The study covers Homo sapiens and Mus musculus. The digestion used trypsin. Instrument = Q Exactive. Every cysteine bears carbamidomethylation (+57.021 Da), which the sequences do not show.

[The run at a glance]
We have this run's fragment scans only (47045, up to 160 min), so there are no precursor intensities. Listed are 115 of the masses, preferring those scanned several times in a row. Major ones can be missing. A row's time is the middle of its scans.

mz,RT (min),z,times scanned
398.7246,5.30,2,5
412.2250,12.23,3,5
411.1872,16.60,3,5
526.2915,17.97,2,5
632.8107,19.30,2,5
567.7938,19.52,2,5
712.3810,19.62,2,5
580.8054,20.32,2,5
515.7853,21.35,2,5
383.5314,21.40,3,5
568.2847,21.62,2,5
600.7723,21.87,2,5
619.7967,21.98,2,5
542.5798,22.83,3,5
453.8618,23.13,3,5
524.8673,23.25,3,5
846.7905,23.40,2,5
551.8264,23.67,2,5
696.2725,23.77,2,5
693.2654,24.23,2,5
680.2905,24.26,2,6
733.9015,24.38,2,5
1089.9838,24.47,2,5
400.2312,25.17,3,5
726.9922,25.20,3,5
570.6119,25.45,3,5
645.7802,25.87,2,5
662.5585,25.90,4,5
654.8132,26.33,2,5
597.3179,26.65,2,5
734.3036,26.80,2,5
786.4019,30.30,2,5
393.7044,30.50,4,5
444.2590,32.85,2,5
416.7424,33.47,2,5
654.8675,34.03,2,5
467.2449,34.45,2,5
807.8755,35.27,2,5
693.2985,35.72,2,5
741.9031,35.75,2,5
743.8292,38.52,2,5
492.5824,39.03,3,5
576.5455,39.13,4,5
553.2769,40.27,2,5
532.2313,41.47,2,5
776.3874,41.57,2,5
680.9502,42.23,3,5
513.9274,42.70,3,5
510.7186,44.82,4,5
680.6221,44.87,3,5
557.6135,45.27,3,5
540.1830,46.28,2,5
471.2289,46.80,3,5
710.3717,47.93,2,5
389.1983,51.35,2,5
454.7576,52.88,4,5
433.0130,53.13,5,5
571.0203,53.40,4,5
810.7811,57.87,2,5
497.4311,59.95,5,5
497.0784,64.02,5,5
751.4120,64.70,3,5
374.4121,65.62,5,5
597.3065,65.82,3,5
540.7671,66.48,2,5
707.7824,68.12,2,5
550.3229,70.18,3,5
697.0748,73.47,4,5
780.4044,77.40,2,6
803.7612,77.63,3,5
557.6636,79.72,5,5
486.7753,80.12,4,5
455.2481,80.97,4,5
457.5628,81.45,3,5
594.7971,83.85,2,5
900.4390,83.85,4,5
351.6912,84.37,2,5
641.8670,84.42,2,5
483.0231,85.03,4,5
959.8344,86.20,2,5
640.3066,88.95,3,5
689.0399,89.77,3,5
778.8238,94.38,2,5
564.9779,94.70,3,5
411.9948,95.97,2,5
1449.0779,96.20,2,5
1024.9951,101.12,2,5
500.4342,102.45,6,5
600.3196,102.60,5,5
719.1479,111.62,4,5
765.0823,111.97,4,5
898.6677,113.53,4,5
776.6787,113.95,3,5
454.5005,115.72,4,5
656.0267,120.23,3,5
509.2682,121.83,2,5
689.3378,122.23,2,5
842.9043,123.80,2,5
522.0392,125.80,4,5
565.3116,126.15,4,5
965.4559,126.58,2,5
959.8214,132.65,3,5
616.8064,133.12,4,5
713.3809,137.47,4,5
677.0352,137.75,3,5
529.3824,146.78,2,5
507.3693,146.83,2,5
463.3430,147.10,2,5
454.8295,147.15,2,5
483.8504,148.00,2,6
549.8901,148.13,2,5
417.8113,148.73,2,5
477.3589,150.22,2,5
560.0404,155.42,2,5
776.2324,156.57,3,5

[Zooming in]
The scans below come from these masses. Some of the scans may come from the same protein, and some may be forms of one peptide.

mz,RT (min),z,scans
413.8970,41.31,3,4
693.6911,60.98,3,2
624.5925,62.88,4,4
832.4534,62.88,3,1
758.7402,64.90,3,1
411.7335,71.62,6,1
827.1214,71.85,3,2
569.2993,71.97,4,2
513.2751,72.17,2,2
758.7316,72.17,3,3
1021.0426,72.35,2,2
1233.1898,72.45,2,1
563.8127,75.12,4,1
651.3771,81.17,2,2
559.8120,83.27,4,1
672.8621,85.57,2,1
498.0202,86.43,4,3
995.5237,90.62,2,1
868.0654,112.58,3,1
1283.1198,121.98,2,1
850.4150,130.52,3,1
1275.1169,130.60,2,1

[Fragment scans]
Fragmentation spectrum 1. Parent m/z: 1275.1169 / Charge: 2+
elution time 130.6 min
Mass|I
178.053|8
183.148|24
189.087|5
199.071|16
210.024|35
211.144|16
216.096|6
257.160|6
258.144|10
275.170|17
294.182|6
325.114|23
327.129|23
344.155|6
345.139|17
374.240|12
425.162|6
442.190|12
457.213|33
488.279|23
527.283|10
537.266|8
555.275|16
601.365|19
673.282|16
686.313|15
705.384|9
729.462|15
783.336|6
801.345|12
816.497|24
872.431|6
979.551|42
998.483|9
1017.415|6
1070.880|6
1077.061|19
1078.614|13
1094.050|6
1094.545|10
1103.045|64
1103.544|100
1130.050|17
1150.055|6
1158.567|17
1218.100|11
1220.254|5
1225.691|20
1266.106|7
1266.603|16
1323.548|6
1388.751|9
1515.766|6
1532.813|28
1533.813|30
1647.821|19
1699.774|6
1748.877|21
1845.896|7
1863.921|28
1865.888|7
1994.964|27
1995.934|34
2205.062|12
Rank 1: N[Deamidated]TQPIMDTDGSYFVYSKLNVQK
Estimated confidence: 75%
Alternative assignments: NTQ[Deamidated]PIMDTDGSYFVYSKLNVQK (prob. 25%)
Positional isomers that this scan does not fully resolve.
Protein: Ig gamma-1 chain C region secreted form (Ighg1, P01868, Mus musculus) (or a close relative)
Fragment assignments for the first candidate: 1103.544 is y19(2+) isotope, 1103.045 is y19(2+), 979.551 is y8, 457.213 is internal PIMD, 1533.813 is y13 isotope, 1532.813 is y13, 1863.921 is y16, 1994.964 is y17, 183.148 is internal PI-CO, 816.497 is y7, 488.279 is y4, 327.129 is b3-H2O, 1748.877 is y15, 1225.691 is y10, 601.365 is y5, 1647.821 is y14, 345.139 is b3, 1158.567 is y20-NH3(2+), 275.170 is y2, 1266.603 is parent-NH3(2+), 199.071 is b2-H2O, 673.282 is internal PIMDTD, 555.275 is b5, 211.144 is internal PI, 729.462 is y6, 686.313 is b6, 1078.614 is y9, 2205.062 is y19, 374.240 is y3, 801.345 is b7, 442.190 is b4, 1094.545 is y19-NH3(2+), 258.144 is y2-NH3, 527.283 is a5, 1388.751 is y11, 537.266 is b5-H2O, 1266.106 is parent-H2O(2+), 1845.896 is y16-H2O, 1094.050 is y19-H2O(2+), 1515.766 is y13-NH3, 783.336 is b7-H2O, 257.160 is y2-H2O, 425.162 is b4-NH3, 1017.415 is b9, 189.087 is a2

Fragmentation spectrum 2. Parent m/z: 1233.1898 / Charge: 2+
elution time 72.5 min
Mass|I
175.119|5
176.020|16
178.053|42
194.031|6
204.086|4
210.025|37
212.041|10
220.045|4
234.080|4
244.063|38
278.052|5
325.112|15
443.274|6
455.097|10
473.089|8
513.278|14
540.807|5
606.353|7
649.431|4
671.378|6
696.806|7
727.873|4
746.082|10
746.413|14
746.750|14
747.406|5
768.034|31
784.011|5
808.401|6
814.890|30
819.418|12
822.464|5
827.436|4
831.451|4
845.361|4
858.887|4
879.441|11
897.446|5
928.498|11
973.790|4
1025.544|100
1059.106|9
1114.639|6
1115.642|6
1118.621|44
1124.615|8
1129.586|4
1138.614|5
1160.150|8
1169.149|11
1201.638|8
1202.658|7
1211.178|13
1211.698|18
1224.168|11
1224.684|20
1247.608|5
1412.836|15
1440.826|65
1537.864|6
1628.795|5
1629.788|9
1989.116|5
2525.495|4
Rank 1: TKGRPKAPQVYTIPPPKEQMAK
Estimated confidence: 90%
Protein: Ig gamma-1 chain C region secreted form (Ighg1, P01868, Mus musculus)
Fragment assignments: 1025.544 is y9, 1440.826 is b13, 1118.621 is y20(2+), 1224.684 is parent-NH3(2+), 1412.836 is a13, 1224.168 is parent-H2O(2+), 928.498 is y8, 1059.106 is b19(2+), 1160.150 is b21(2+), 1124.615 is b20(2+), 1537.864 is b14, 443.274 is b4, 1138.614 is y10, 1989.116 is b18, 831.451 is y7

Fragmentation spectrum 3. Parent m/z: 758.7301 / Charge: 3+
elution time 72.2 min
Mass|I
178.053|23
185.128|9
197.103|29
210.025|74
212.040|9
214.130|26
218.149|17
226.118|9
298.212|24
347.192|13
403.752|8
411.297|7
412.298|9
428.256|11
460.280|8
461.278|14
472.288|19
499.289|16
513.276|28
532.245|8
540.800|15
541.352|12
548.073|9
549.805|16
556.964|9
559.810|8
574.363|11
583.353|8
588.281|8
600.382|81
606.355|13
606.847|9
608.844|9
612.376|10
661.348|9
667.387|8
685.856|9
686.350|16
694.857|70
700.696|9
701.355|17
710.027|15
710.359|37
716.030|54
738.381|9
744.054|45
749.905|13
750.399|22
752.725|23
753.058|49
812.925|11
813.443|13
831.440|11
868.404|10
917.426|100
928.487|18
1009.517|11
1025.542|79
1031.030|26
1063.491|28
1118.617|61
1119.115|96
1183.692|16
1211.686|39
Rank 1: no reliable match

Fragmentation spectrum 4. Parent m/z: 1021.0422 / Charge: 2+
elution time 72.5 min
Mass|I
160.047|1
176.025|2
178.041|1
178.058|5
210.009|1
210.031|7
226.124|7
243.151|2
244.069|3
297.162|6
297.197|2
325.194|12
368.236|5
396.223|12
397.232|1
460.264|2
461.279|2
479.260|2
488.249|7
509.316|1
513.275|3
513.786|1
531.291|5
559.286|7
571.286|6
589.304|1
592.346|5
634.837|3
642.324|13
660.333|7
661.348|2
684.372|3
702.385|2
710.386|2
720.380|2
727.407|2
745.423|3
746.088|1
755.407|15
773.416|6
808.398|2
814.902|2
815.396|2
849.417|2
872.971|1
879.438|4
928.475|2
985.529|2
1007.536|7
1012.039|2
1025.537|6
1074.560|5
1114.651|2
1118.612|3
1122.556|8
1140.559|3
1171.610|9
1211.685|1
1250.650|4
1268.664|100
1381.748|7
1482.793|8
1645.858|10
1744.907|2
Rank 1: APQVYTIPPPKEQMAKDK
Estimated confidence: 99%
Protein: Ig gamma-1 chain C region secreted form (Ighg1, P01868, Mus musculus)
Fragment assignments: 1268.664 is y11, 755.407 is b7-H2O, 642.324 is b6-H2O, 396.223 is b4, 1645.858 is y14, 1171.610 is y10, 1482.793 is y13, 660.333 is b6, 559.286 is b5, 1381.748 is y12, 488.249 is internal PQVY, 773.416 is b7, 1074.560 is y9, 531.291 is a5, 1250.650 is y11-H2O, 745.423 is a7, 634.837 is y11(2+), 1012.039 is parent-H2O(2+), 928.475 is y16-NH3(2+), 702.385 is internal PQVYTI, 985.529 is y17(2+), 849.417 is y7, 872.971 is y15(2+)

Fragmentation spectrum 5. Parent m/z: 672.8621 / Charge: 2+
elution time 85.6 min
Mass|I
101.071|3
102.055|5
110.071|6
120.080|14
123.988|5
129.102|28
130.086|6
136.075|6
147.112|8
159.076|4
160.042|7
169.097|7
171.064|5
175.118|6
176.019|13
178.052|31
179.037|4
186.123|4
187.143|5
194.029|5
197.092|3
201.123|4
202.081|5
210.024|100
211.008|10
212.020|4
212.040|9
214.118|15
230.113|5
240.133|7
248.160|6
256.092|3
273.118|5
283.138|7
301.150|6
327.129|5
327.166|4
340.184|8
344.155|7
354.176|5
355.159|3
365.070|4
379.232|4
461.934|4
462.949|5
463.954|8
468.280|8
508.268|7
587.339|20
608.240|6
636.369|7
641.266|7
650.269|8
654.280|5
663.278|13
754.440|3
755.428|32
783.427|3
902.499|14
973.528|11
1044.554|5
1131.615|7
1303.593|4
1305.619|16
Rank 1: VNSAAFPAPIEKT
Estimated confidence: 99%
Protein: Ig gamma-1 chain C region secreted form (Ighg1, P01868, Mus musculus)
Fragment assignments: 755.428 is y7, 587.339 is y5, 214.118 is b2, 120.080 is F immonium, 902.499 is y8, 973.528 is y9, 468.280 is internal PIEK, 340.184 is internal PIE, 636.369 is internal PAPIEK, 1131.615 is y11, 283.138 is b3-H2O, 344.155 is internal NSAA, 301.150 is b3, 248.160 is y2, 230.113 is internal SAA, 354.176 is b4-H2O, 273.118 is internal NSA, 102.055 is y1-H2O, 186.123 is a2, 379.232 is internal PAPI, 197.092 is b2-NH3, 355.159 is b4-NH3

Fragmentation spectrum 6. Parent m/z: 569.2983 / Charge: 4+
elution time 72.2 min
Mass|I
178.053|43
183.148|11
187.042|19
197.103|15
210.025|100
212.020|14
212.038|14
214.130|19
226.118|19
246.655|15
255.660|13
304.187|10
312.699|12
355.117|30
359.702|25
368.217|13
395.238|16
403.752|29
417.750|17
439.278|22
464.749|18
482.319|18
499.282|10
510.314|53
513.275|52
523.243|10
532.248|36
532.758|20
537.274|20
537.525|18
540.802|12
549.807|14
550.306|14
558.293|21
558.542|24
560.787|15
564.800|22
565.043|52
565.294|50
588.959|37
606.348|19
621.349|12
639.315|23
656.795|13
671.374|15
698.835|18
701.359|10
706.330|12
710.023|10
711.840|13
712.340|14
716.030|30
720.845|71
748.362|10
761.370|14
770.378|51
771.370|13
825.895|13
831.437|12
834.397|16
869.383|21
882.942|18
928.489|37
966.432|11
Rank 1: GRPKAPQVYTIPPPKEQMAK plus a calcium ion in place of two protons (+37.947 Da), site not determined
Estimated confidence: 90%
Protein: Ig gamma-1 chain C region secreted form (Ighg1, P01868, Mus musculus)
Fragment assignments: 720.845 is y12(2+), 510.314 is b5, 565.043 is parent-NH3(4+), 770.378 is y13(2+), 565.294 is parent-NH3(4+) isotope, 588.959 is y15(3+), 532.248 is y9(2+), 359.702 is b7-NH3(2+), 639.315 is y11(2+), 439.278 is b4, 564.800 is parent-H2O(4+), 869.383 is y7, 214.130 is b2, 226.118 is internal PQ, 606.348 is b11(2+), 482.319 is a5, 882.942 is y15(2+), 417.750 is b8(2+), 197.103 is b2-NH3, 246.655 is b5-H2O(2+), 712.340 is y12-NH3(2+), 550.306 is b10(2+) isotope, 549.807 is b10(2+), 761.370 is y13-H2O(2+), 711.840 is y12-H2O(2+), 825.895 is y14-NH3(2+), 368.217 is b7(2+), 255.660 is b5(2+), 540.802 is b10-H2O(2+), 966.432 is y8, 499.282 is b9(2+), 523.243 is y9-H2O(2+), 710.023 is b19(3+), 304.187 is b6(2+)

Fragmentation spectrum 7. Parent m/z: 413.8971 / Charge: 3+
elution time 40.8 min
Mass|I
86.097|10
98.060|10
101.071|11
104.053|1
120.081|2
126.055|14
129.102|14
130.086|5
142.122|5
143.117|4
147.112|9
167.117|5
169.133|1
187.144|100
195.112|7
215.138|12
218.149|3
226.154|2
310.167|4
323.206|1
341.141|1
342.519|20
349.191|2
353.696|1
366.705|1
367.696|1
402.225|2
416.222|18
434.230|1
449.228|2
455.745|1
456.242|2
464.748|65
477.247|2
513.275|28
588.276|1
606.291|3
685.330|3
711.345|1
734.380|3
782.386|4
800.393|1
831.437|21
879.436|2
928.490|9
Rank 1: TIPPPKEQMAK
Estimated confidence: 99%
Protein: Ig gamma-1 chain C region secreted form (Ighg1, P01868, Mus musculus)
Fragment assignments: 187.144 is a2, 464.748 is y8(2+), 513.275 is y9(2+), 831.437 is y7, 342.519 is y9(3+), 416.222 is y7(2+), 129.102 is y1-H2O, 215.138 is b2, 101.071 is Q immonium, 86.097 is L/I immonium, 928.490 is y8, 147.112 is y1, 195.112 is internal PP, 130.086 is y1-NH3, 167.117 is internal PP-CO, 310.167 is y8(3+), 218.149 is y2, 734.380 is y6, 685.330 is internal PKEQMA, 606.291 is y5, 477.247 is y4, 226.154 is internal PK, 349.191 is y3, 455.745 is y8-H2O(2+), 711.345 is internal PPKEQM, 104.053 is M immonium, 323.206 is internal PPK, 367.696 is y6(2+), 588.276 is y5-H2O

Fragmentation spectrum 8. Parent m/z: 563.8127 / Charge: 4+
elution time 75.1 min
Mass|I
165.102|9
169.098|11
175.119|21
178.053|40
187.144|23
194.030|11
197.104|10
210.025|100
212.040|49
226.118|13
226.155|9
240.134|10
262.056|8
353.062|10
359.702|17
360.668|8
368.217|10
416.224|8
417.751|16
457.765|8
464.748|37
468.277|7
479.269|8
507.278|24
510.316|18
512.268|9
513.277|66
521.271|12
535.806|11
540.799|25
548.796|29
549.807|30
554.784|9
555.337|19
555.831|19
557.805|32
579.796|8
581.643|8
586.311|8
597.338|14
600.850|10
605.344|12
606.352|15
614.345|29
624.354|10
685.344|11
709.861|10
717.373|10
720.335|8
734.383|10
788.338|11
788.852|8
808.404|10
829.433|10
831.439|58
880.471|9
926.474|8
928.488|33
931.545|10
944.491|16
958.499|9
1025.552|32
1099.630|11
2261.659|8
Rank 1: unassigned

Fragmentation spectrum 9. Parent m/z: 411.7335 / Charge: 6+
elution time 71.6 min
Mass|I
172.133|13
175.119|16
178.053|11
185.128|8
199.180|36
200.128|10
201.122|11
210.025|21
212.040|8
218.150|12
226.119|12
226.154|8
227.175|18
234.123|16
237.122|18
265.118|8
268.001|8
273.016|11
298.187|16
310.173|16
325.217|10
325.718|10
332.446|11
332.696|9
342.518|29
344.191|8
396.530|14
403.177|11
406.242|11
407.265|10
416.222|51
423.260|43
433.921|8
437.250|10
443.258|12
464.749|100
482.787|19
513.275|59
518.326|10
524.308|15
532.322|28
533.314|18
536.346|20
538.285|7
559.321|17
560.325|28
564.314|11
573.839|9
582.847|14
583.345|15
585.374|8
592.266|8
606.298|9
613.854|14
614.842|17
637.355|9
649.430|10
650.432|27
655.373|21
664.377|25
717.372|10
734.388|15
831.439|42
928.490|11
Relative to scan 7, the neutral mass is about 1225.69 Da heavier. Recurring here: scan 7's y2, y6, y7, y7(2+), y8, y8(2+), y9(2+) and y9(3+).
Rank 1: TKGRPKAPQVYTIPPPKEQMAK
Estimated confidence: 90%
Protein: Ig gamma-1 chain C region secreted form (Ighg1, P01868, Mus musculus)
Fragment assignments: 464.749 is y8(2+), 513.275 is y9(2+), 416.222 is y7(2+), 831.439 is y7, 342.518 is y9(3+), 532.322 is b10(2+), 664.377 is b12(2+), 655.373 is b12-H2O(2+), 482.787 is b9(2+), 237.122 is internal YT-CO, 734.388 is y6, 613.854 is b11(2+), 218.150 is y2, 226.119 is internal PQ, 443.258 is b12(3+), 201.122 is y2-NH3, 928.490 is y8, 265.118 is internal YT, 226.154 is internal PK

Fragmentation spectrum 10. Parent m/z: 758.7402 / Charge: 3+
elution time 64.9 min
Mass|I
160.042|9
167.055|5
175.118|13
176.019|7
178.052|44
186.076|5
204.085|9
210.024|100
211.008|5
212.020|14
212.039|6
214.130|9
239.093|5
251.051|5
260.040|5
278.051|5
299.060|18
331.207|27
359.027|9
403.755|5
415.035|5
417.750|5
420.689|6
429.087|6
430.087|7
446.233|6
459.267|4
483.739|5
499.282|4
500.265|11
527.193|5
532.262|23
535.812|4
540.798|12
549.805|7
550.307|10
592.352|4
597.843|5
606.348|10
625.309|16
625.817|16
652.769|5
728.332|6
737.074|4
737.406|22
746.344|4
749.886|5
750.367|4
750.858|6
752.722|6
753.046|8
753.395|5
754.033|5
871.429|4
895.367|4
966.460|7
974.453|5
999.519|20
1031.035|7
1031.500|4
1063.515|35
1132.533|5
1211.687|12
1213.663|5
Rank 1: GRPKAPQVYTIPPPKEQM[Oxidation]AK and a sodium ion in place of a proton (+21.982 Da), position not fixed by the fragments
Estimated confidence: 40%
Alternative assignments: something else (prob. 60%)
Protein: Ig gamma-1 chain C region secreted form (Ighg1, P01868, Mus musculus), if the peptide is right
Fragment assignments: 1063.515 is y9, 532.262 is y9(2+), 737.406 is parent-CH4SO(3+), 999.519 is y9-CH4SO, 1211.687 is b11, 540.798 is b10-H2O(2+), 500.265 is y9-CH4SO(2+), 606.348 is b11(2+), 550.307 is b10(2+) isotope, 214.130 is b2, 549.805 is b10(2+), 966.460 is y8, 1031.035 is y18(2+), 752.722 is parent-H2O(3+), 597.843 is b11-NH3(2+), 417.750 is b8(2+), 483.739 is y8(2+), 499.282 is b9(2+)

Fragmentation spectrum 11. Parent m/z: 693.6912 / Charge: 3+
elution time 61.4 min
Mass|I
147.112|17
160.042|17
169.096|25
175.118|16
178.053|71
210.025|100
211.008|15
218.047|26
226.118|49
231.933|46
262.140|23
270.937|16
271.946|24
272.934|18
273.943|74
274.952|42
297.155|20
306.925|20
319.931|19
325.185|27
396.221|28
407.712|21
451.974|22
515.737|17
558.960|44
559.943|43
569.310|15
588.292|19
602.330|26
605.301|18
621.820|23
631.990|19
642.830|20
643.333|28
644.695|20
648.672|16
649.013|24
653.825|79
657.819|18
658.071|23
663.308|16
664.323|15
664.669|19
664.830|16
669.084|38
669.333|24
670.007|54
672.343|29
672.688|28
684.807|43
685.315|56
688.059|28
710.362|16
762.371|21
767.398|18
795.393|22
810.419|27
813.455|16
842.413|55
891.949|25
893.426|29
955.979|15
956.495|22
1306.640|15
Relative to scan 4, the neutral mass is about 37.98 Da heavier. Shared peaks include scan 4's b4. Moved by the same mass, divided by the ion's charge: that scan's y11 to 1306.640, y11(2+) to 653.825, y15(2+) to 891.949.
Rank 1: APQVYTIPPPKEQM[Oxidation]AKDK, carrying a sodium ion in place of a proton (+21.982 Da) at an undetermined site
Estimated confidence: 85%
Alternative assignments: something else (prob. 15%)
Protein: Ig gamma-1 chain C region secreted form (Ighg1, P01868, Mus musculus)
Fragment assignments: 653.825 is y11(2+), 842.413 is y14(2+), 670.007 is y17(3+), 672.343 is b12(2+), 396.221 is b4, 810.419 is y14-CH4SO(2+), 169.096 is b2, 891.949 is y15(2+), 262.140 is y2, 621.820 is y11-CH4SO(2+), 297.155 is b3, 605.301 is y10(2+), 147.112 is y1, 710.362 is y12(2+), 955.979 is y16(2+), 1306.640 is y11

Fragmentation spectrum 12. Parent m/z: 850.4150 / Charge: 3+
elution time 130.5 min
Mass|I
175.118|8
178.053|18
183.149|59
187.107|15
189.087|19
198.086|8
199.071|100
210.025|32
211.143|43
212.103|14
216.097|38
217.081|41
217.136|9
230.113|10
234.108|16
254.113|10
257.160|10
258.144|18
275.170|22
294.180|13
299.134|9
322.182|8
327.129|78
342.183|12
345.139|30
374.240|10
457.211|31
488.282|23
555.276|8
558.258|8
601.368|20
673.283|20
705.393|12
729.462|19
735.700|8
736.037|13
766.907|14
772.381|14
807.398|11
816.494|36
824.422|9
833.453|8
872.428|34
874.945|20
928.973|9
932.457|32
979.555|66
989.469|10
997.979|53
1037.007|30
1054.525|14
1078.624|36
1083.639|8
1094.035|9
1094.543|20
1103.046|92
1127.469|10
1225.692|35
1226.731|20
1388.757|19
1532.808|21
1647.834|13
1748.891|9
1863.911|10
Rank 1: N[Deamidated]TQPIMDTDGSYFVYSKLNVQK
Estimated confidence: 50%
Alternative assignments: NTQ[Deamidated]PIMDTDGSYFVYSKLNVQK (prob. 45%)
Positional isomers that this scan does not fully resolve.
Protein: Ig gamma-1 chain C region secreted form (Ighg1, P01868, Mus musculus) (or a close relative)
Fragment assignments for the first candidate: 199.071 is b2-H2O, 1103.046 is y19(2+), 327.129 is b3-H2O, 979.555 is y8, 183.149 is internal PI-CO, 997.979 is y17(2+), 211.143 is internal PI, 217.081 is b2, 816.494 is y7, 1078.624 is y9, 1225.692 is y10, 932.457 is y16(2+), 457.211 is internal PIMD, 345.139 is b3, 488.282 is y4, 275.170 is y2, 1532.808 is y13, 673.283 is internal PIMDTD, 1094.543 is y19-NH3(2+), 601.368 is y5, 874.945 is y15(2+), 1388.757 is y11, 189.087 is a2, 729.462 is y6, 258.144 is y2-NH3, 766.907 is y13(2+), 212.103 is internal TQ-H2O, 1054.525 is y18(2+), 1647.834 is y14, 736.037 is y19(3+) isotope, 342.183 is internal PIM, 1863.911 is y16, 374.240 is y3, 230.113 is internal TQ, 989.469 is y17-NH3(2+), 257.160 is y2-H2O, 1748.891 is y15, 824.422 is y14(2+), 1094.035 is y19-H2O(2+), 558.258 is internal PIMDT, 735.700 is y19(3+), 555.276 is b5

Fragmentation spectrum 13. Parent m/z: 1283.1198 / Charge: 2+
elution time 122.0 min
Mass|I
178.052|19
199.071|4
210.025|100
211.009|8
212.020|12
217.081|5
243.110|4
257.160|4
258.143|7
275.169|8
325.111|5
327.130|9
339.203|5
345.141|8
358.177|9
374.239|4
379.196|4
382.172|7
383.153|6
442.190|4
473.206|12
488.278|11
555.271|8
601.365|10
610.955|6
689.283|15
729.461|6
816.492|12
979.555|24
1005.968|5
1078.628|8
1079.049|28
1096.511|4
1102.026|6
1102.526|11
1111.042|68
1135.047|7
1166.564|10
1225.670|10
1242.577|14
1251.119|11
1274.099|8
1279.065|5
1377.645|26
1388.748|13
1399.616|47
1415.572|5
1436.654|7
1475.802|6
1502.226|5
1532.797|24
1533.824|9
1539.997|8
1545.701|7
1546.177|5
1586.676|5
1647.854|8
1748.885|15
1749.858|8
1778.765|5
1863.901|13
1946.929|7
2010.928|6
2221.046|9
Rank 1: N[Deamidated]TQPIM[Oxidation]DTDGSYFVYSKLNVQK
Estimated confidence: 95%
Protein: Ig gamma-1 chain C region secreted form (Ighg1, P01868, Mus musculus) (or a close relative)
Fragment assignments: 1111.042 is y19(2+), 1079.049 is y19-CH4SO(2+), 1532.797 is y13, 979.555 is y8, 1748.885 is y15, 689.283 is internal PIM[Oxidation]DTD, 1863.901 is y16, 1388.748 is y11, 473.206 is internal PIM[Oxidation]D, 816.492 is y7, 488.278 is y4, 1102.526 is y19-NH3(2+), 1225.670 is y10, 601.365 is y5, 1166.564 is y20-NH3(2+), 2221.046 is y19, 327.130 is b3-H2O, 358.177 is internal PIM[Oxidation], 555.271 is b5, 1647.854 is y14, 275.169 is y2, 345.141 is b3, 1078.628 is y9, 1274.099 is parent-H2O(2+), 258.143 is y2-NH3, 1102.026 is y19-H2O(2+), 729.461 is y6, 2010.928 is y17, 1475.802 is y12, 1586.676 is b14, 217.081 is b2, 339.203 is internal QPI, 1005.968 is y17(2+), 442.190 is b4, 1096.511 is b19(2+), 199.071 is b2-H2O, 257.160 is y2-H2O, 379.196 is internal YSK, 374.239 is y3

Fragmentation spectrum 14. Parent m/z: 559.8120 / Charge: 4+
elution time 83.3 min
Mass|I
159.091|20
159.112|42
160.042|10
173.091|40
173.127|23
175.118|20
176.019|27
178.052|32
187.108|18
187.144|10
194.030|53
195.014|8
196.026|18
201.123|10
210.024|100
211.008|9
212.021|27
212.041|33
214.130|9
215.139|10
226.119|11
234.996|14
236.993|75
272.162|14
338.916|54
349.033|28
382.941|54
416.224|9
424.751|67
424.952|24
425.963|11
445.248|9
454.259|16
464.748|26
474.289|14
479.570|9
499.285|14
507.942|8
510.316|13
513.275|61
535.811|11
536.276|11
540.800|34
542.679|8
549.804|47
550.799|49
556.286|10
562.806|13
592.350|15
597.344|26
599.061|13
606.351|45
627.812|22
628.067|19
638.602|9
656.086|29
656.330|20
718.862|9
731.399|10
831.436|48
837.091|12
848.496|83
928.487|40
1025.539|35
Against scan 6, the neutral mass is about 37.95 Da lighter. Shared peaks include that scan's b2, b5, b9(2+), b10(2+) and b11(2+). Shifted by that mass, divided by the ion's charge: that scan's y7 to 831.436, y8 to 928.487, y9(2+) to 513.275.
Rank 1: GRPKAPQVYTIPPPKEQMAK
Estimated confidence: 90%
Protein: Ig gamma-1 chain C region secreted form (Ighg1, P01868, Mus musculus)
Fragment assignments: 513.275 is y9(2+), 831.436 is y7, 549.804 is b10(2+), 606.351 is b11(2+), 928.487 is y8, 1025.539 is y9, 540.800 is b10-H2O(2+), 464.748 is y8(2+), 597.344 is b11-H2O(2+), 499.285 is b9(2+), 510.316 is b5, 201.123 is y2-NH3, 214.130 is b2, 416.224 is y7(2+)

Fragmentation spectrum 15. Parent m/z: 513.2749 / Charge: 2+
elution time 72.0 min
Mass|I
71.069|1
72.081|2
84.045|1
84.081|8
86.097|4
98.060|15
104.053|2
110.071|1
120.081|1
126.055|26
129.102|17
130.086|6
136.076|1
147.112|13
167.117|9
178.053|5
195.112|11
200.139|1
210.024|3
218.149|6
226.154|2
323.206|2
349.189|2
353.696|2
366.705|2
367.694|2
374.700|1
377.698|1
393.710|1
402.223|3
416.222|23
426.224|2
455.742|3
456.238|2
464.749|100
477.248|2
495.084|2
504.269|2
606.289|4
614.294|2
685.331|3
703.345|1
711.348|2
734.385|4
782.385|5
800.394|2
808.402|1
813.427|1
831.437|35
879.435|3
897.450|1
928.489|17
Against scan 7, this peptide measures about 214.13 Da lighter. The peaks in common include scan 7's y4, y5, y6, y6(2+), y7, y7(2+), y8 and y8(2+).
Rank 1: PPPKEQMAK
Estimated confidence: 99%
Protein: Ig gamma-1 chain C region secreted form (Ighg1, P01868, Mus musculus)
Fragment assignments: 464.749 is y8(2+), 831.437 is y7, 416.222 is y7(2+), 129.102 is y1-H2O, 928.489 is y8, 147.112 is y1, 195.112 is b2, 167.117 is a2, 84.081 is K-NH3 immonium, 218.149 is y2, 130.086 is y1-NH3, 734.385 is y6, 606.289 is y5, 455.742 is y8-H2O(2+), 685.331 is internal PKEQMA, 879.435 is b8, 477.248 is y4, 104.053 is M immonium, 226.154 is internal PK, 614.294 is internal PKEQM, 504.269 is parent-H2O(2+), 711.348 is internal PPKEQM, 323.206 is internal PPK, 456.238 is y8-NH3(2+), 349.189 is y3, 367.694 is y6(2+), 200.139 is y2-H2O, 813.427 is y7-H2O, 84.045 is E-H2O immonium, 808.402 is b7

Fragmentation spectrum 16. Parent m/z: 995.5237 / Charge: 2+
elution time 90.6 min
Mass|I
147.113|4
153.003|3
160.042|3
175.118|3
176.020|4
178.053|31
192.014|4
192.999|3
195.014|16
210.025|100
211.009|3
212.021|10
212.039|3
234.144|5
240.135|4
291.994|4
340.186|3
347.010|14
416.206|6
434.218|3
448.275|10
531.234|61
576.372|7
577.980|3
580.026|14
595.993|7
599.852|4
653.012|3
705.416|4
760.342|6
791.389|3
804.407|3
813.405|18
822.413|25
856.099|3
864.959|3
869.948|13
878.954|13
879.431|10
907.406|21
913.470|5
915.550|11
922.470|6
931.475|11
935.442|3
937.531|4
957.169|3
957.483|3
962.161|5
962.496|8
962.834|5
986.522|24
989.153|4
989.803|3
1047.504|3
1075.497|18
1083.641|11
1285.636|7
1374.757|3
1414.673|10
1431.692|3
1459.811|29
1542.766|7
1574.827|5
Rank 1: CRVN[Deamidated]SAAFPAPIEKTISK
Estimated confidence: 99%
Protein: Ig gamma-1 chain C region secreted form (Ighg1, P01868, Mus musculus)
Fragment assignments: 531.234 is b4, 1459.811 is y14, 822.413 is b15(2+), 986.522 is parent-H2O(2+), 907.406 is b8, 1075.497 is b10, 813.405 is b15-H2O(2+), 869.948 is b16-H2O(2+), 878.954 is b16(2+), 915.550 is y8, 1083.641 is y10, 1414.673 is b13, 448.275 is y4, 576.372 is y5, 1285.636 is b12, 1542.766 is b14, 922.470 is b17(2+), 416.206 is b3, 760.342 is b7, 234.144 is y2, 913.470 is b17-H2O(2+), 1574.827 is y15, 147.113 is y1, 705.416 is y6, 340.186 is internal PIE, 1047.504 is a10

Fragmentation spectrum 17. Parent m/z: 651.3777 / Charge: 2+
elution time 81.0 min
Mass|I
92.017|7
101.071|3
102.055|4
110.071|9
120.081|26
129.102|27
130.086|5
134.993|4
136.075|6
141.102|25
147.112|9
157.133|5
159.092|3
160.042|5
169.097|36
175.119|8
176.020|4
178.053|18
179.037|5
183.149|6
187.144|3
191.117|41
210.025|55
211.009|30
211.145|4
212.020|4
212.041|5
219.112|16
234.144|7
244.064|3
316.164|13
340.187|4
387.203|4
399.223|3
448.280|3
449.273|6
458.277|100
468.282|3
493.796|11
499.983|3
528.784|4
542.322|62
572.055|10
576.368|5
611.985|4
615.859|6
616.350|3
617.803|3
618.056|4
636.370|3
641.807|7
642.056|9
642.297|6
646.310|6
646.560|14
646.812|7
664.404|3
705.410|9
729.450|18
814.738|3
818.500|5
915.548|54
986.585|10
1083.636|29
Relative to scan 16, the neutral mass is about 688.29 Da lighter. The peaks in common include scan 16's y1, y2, y4, y5, y6, y8 and y10. Shifted by that mass: that scan's b8 to 219.112 (b2 here), b10 to 387.203 (b4 here).
Rank 1: AFPAPIEKTISK
Estimated confidence: 99%
Protein: Ig gamma-1 chain C region secreted form (Ighg1, P01868, Mus musculus)
Fragment assignments: 458.277 is y8(2+), 542.322 is y10(2+), 915.548 is y8, 191.117 is a2, 169.097 is internal PA, 1083.636 is y10, 129.102 is y1-H2O, 120.081 is F immonium, 141.102 is internal PA-CO, 219.112 is b2, 316.164 is b3, 493.796 is y9(2+), 986.585 is y9, 147.112 is y1, 705.410 is y6, 234.144 is y2, 183.149 is internal PI-CO, 449.273 is y8-H2O(2+), 615.859 is y11(2+), 130.086 is y1-NH3, 818.500 is y7, 576.368 is y5, 340.187 is internal PIE, 102.055 is E immonium, 211.145 is internal PI, 387.203 is b4, 448.280 is y4, 636.370 is internal PAPIEK, 468.282 is internal PIEK

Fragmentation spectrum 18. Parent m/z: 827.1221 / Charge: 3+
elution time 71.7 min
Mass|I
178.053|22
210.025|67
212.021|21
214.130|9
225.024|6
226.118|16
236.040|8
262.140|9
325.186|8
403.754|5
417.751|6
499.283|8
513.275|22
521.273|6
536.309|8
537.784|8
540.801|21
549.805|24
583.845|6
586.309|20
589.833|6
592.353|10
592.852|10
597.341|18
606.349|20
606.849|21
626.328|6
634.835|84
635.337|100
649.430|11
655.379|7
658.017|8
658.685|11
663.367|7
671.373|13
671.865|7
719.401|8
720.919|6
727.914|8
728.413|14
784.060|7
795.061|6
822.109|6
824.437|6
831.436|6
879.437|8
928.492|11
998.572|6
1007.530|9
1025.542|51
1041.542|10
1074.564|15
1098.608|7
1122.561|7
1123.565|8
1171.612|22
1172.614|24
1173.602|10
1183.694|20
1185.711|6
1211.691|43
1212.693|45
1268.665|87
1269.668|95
Compared with scan 14, this peptide measures about 243.13 Da heavier. Shared peaks include scan 14's b2, b9(2+), b10(2+) and b11(2+). Moved by the same mass, divided by the ion's charge: that scan's y7 to 1074.564 (y9 here), y7(2+) to 537.784 (y9(2+) here), y8 to 1171.612 (y10 here), y8(2+) to 586.309 (y10(2+) here), y9 to 1268.665 (y11 here).
Rank 1: GRPKAPQVYTIPPPKEQMAKDK
Estimated confidence: 90%
Protein: Ig gamma-1 chain C region secreted form (Ighg1, P01868, Mus musculus)
Fragment assignments: 635.337 is y11(2+) isotope, 1269.668 is y11 isotope, 1268.665 is y11, 634.835 is y11(2+), 1212.693 is b11 isotope, 1211.691 is b11, 549.805 is b10(2+), 1172.614 is y10 isotope, 1171.612 is y10, 606.849 is b11(2+) isotope, 540.801 is b10-H2O(2+), 1183.694 is a11, 606.349 is b11(2+), 586.309 is y10(2+), 597.341 is b11-H2O(2+), 1074.564 is y9, 928.492 is y16-NH3(2+), 262.140 is y2, 214.130 is b2, 325.186 is internal PQV, 499.283 is b9(2+), 537.784 is y9(2+), 1098.608 is b10, 626.328 is y11-NH3(2+), 417.751 is b8(2+)

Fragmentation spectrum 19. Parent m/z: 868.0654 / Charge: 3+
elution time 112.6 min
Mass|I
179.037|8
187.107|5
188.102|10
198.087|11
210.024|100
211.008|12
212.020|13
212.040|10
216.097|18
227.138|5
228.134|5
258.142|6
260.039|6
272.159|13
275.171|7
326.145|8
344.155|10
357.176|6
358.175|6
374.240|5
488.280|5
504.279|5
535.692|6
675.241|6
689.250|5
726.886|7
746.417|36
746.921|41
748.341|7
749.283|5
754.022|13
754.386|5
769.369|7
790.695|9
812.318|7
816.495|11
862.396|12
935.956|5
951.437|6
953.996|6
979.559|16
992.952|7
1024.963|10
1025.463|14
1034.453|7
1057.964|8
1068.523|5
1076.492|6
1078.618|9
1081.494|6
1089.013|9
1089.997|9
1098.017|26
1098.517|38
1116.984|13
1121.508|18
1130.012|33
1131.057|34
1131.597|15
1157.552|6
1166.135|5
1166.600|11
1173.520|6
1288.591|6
Relative to scan 13, the neutral mass is about 36.95 Da heavier. Recurring here: scan 13's y2, y3, y4, y7, y8 and y9.
Rank 1: NTQPIM[Oxidation]DTDGSYFVYSKLNVQK with a calcium ion in place of two protons (+37.947 Da) (unlocalised)
Estimated confidence: 90%
Protein: Ig gamma-1 chain C region secreted form (Ighg1, P01868, Mus musculus) (or a close relative)
Fragment assignments: 1098.517 is y19-CH4SO(2+) isotope, 1130.012 is y19(2+), 1098.017 is y19-CH4SO(2+), 216.097 is b2, 1121.508 is y19-NH3(2+), 979.559 is y8, 1025.463 is y17(2+) isotope, 862.396 is parent-NH3(3+), 198.087 is b2-H2O, 816.495 is y7, 344.155 is b3, 188.102 is a2, 1024.963 is y17(2+), 1078.618 is y9, 326.145 is b3-H2O, 1057.964 is b18(2+), 275.171 is y2, 992.952 is y17-CH4SO(2+), 258.142 is y2-NH3, 1081.494 is y18(2+), 951.437 is y16(2+), 488.280 is y4, 374.240 is y3

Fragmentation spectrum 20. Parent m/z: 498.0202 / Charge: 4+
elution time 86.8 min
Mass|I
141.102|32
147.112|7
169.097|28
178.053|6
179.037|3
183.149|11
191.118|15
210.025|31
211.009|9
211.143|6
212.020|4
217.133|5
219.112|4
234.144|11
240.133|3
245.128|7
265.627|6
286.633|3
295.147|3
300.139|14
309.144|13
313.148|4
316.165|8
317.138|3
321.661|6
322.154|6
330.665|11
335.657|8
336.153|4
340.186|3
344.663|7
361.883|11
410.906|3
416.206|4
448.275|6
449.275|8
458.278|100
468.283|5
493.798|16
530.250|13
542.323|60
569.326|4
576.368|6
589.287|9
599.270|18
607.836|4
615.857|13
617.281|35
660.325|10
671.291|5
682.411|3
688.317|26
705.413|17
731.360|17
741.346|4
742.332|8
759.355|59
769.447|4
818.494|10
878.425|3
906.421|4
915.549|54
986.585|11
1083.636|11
Against scan 16, the neutral mass is about 0.98 Da lighter. Shared peaks include that scan's b3, y1, y2, y4, y5, y6, y8 and y10. Shifted by that mass: that scan's b4 to 530.250, b7 to 759.355, b8 to 906.421.
Rank 1: CRVNSAAFPAPIEKTISK
Estimated confidence: 99%
Protein: Ig gamma-1 chain C region secreted form (Ighg1, P01868, Mus musculus)
Fragment assignments: 458.278 is y8(2+), 542.323 is y10(2+), 759.355 is b7, 915.549 is y8, 617.281 is b5, 141.102 is internal PA-CO, 169.097 is internal PA, 688.317 is b6, 599.270 is b5-H2O, 731.360 is a7, 705.413 is y6, 493.798 is y9(2+), 191.118 is internal AF-CO, 300.139 is b5-H2O(2+), 530.250 is b4, 615.857 is y11(2+), 309.144 is b5(2+), 183.149 is internal PI-CO, 234.144 is y2, 1083.636 is y10, 986.585 is y9, 361.883 is y10(3+), 818.494 is y7, 660.325 is a6, 589.287 is a5, 742.332 is b7-NH3, 316.165 is internal AFP, 449.275 is y8-H2O(2+), 335.657 is b6-H2O(2+), 344.663 is b6(2+), 245.128 is internal FP, 147.112 is y1, 576.368 is y5, 265.627 is b4(2+), 448.275 is y4, 211.143 is internal PI, 217.133 is internal FP-CO, 468.283 is internal PIEK, 671.291 is b6-NH3, 741.346 is b7-H2O, 416.206 is b3, 906.421 is b8, 569.326 is internal PIEKT, 219.112 is internal AF, 317.138 is b2, 340.186 is internal PIE, 878.425 is a8, 682.411 is internal PIEKTI, 410.906 is y11(3+)

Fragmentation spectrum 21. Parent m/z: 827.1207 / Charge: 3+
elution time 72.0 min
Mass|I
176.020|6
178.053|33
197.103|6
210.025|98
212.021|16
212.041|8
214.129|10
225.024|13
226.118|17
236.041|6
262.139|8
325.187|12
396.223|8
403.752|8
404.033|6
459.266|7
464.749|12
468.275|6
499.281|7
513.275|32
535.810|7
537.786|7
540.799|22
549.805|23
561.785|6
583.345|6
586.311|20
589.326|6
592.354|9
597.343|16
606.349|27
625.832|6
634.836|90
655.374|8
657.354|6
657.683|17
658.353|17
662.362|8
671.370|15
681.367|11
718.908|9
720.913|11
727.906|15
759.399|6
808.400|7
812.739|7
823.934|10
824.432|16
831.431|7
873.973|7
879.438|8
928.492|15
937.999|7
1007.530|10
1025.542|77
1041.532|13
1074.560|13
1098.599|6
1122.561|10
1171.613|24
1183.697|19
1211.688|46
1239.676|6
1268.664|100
The same precursor as scan 18 and at about the same time. Shared peaks include scan 18's b11(2+), y2, y9, y9(2+), y10, y10(2+), y11 and y11(2+).
Rank 1: GRPKAPQVYTIPPPKEQMAKDK
Estimated confidence: 90%
Protein: Ig gamma-1 chain C region secreted form (Ighg1, P01868, Mus musculus)
Fragment assignments: 1268.664 is y11, 634.836 is y11(2+), 1211.688 is b11, 606.349 is b11(2+), 1171.613 is y10, 549.805 is b10(2+), 540.799 is b10-H2O(2+), 586.311 is y10(2+), 1183.697 is a11, 226.118 is internal PQ, 597.343 is b11-H2O(2+), 928.492 is y16-NH3(2+), 1074.560 is y9, 325.187 is internal PQV, 214.129 is b2, 262.139 is y2, 396.223 is internal APQV, 499.281 is b9(2+), 537.786 is y9(2+), 197.103 is b2-NH3, 1098.599 is b10, 625.832 is y11-H2O(2+)

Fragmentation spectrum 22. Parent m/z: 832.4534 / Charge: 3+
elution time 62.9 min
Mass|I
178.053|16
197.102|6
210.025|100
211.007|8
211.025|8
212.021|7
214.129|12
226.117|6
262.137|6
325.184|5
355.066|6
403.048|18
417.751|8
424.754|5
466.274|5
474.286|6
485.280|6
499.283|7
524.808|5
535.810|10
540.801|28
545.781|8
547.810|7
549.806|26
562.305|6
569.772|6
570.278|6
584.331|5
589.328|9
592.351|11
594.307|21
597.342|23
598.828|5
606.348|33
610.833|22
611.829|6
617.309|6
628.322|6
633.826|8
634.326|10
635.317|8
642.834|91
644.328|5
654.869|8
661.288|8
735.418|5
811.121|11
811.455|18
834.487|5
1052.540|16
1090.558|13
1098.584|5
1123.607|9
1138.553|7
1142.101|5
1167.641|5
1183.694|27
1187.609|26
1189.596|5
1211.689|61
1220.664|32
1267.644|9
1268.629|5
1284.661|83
Against scan 18, this peptide measures about 15.99 Da heavier. Shared peaks include scan 18's b2, b8(2+), b9(2+), b10(2+), b11, b11(2+) and y2. Moved by the same mass, divided by the ion's charge: that scan's y9 to 1090.558, y9(2+) to 545.781, y10 to 1187.609, y10(2+) to 594.307, y11 to 1284.661.
Rank 1: GRPKAPQVYTIPPPKEQM[Oxidation]AKDK
Estimated confidence: 90%
Protein: Ig gamma-1 chain C region secreted form (Ighg1, P01868, Mus musculus)
Fragment assignments: 642.834 is y11(2+), 1284.661 is y11, 1211.689 is b11, 606.348 is b11(2+), 1220.664 is y11-CH4SO, 540.801 is b10-H2O(2+), 1183.694 is a11, 1187.609 is y10, 549.806 is b10(2+), 597.342 is b11-H2O(2+), 610.833 is y11-CH4SO(2+), 594.307 is y10(2+), 811.455 is parent-CH4SO(3+) isotope, 1090.558 is y9, 214.129 is b2, 811.121 is parent-CH4SO(3+), 634.326 is y11-NH3(2+), 1123.607 is y10-CH4SO, 1267.644 is y11-NH3, 633.826 is y11-H2O(2+), 417.751 is b8(2+), 654.869 is b12(2+), 545.781 is y9(2+), 499.283 is b9(2+), 562.305 is y10-CH4SO(2+), 226.117 is internal PQ, 197.102 is b2-NH3, 262.137 is y2, 325.184 is internal PQV, 834.487 is b8, 735.418 is b7

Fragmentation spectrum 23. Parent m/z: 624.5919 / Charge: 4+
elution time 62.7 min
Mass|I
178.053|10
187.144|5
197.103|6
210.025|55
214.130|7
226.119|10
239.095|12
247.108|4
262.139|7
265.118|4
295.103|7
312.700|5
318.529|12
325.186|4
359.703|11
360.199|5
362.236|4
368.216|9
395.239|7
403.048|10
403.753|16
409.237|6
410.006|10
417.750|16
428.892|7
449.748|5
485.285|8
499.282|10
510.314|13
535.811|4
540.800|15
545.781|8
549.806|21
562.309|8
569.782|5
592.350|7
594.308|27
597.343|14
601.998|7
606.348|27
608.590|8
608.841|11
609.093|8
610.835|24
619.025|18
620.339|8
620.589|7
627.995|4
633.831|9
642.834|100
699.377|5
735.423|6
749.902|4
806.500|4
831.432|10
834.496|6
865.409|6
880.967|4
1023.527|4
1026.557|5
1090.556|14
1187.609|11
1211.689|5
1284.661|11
Same neutral mass as scan 22, in a different charge state and at about the same time. Recurring here: scan 22's b11(2+), y2, y9, y9(2+), y10, y10(2+), y11 and y11(2+).
Rank 1: GRPKAPQVYTIPPPKEQM[Oxidation]AKDK
Estimated confidence: 99%
Protein: Ig gamma-1 chain C region secreted form (Ighg1, P01868, Mus musculus)
Fragment assignments: 642.834 is y11(2+), 594.308 is y10(2+), 606.348 is b11(2+), 610.835 is y11-CH4SO(2+), 549.806 is b10(2+), 417.750 is b8(2+), 540.800 is b10-H2O(2+), 597.343 is b11-H2O(2+), 1090.556 is y9, 510.314 is b5, 1284.661 is y11, 1187.609 is y10, 359.703 is b7-NH3(2+), 608.841 is parent-CH4SO(4+) isotope, 226.119 is internal PQ, 831.432 is y14(2+), 499.282 is b9(2+), 368.216 is b7(2+), 633.831 is y11-H2O(2+), 545.781 is y9(2+), 562.309 is y10-CH4SO(2+), 620.339 is parent-NH3(4+), 609.093 is parent-CH4SO(4+) 2nd isotope, 608.590 is parent-CH4SO(4+), 262.139 is y2, 620.589 is parent-NH3(4+) isotope, 214.130 is b2, 428.892 is y11(3+), 834.496 is b8, 409.237 is b8-NH3(2+), 197.103 is b2-NH3, 865.409 is y7, 735.423 is b7, 699.377 is y12(2+), 1026.557 is y9-CH4SO, 1211.689 is b11, 749.902 is y13(2+), 325.186 is internal PQV, 880.967 is y15(2+), 265.118 is internal YT, 247.108 is internal YT-H2O, 806.500 is a8

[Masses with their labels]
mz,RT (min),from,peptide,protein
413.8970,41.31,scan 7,TIPPPKEQMAK,Ighg1
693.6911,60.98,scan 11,APQVYTIPPPKEQM[Oxidation]AKDK + a sodium ion in place of a proton (+21.982 Da) (site open),Ighg1
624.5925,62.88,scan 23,GRPKAPQVYTIPPPKEQM[Oxidation]AKDK,Ighg1
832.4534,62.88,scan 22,GRPKAPQVYTIPPPKEQM[Oxidation]AKDK,Ighg1
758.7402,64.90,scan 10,GRPKAPQVYTIPPPKEQM[Oxidation]AK + a sodium ion in place of a proton (+21.982 Da) (site open) (only a guess),"Ighg1, if the peptide is right"
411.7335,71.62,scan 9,TKGRPKAPQVYTIPPPKEQMAK,Ighg1
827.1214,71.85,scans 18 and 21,GRPKAPQVYTIPPPKEQMAKDK,Ighg1
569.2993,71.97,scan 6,"GRPKAPQVYTIPPPKEQMAK plus a calcium ion in place of two protons (+37.947 Da), site not determined",Ighg1
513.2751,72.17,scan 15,PPPKEQMAK,Ighg1
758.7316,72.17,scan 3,unknown,-
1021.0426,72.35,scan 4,APQVYTIPPPKEQMAKDK,Ighg1
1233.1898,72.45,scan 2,TKGRPKAPQVYTIPPPKEQMAK,Ighg1
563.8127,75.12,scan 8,unknown,-
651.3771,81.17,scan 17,AFPAPIEKTISK,Ighg1
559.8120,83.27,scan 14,GRPKAPQVYTIPPPKEQMAK,Ighg1
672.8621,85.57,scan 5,VNSAAFPAPIEKT,Ighg1
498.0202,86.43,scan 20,CRVNSAAFPAPIEKTISK,Ighg1
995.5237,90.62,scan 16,CRVN[Deamidated]SAAFPAPIEKTISK,Ighg1
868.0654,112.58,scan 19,"NTQPIM[Oxidation]DTDGSYFVYSKLNVQK, carrying a calcium ion in place of two protons (+37.947 Da) at an undetermined site",Ighg1 (or a close relative)
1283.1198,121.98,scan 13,N[Deamidated]TQPIM[Oxidation]DTDGSYFVYSKLNVQK,Ighg1 (or a close relative)
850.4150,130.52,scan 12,N[Deamidated]TQPIMDTDGSYFVYSKLNVQK (site uncertain),Ighg1 (or a close relative)
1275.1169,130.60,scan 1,N[Deamidated]TQPIMDTDGSYFVYSKLNVQK (site uncertain),Ighg1 (or a close relative)

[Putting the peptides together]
- Scans 1, 2, 4, 5, 6, 7, 9, 11, 12, 13, 14, 15, 16, 17, 18, 19, 20, 21, 22 and 23: 10 peptides of Ig gamma-1 chain C region secreted form (Ighg1, P01868, Mus musculus). These scans cover residues 198-239 and 270-291 of its 324 residues. 1 of the peptides could also come from a close relative. Scan 10 may belong here too.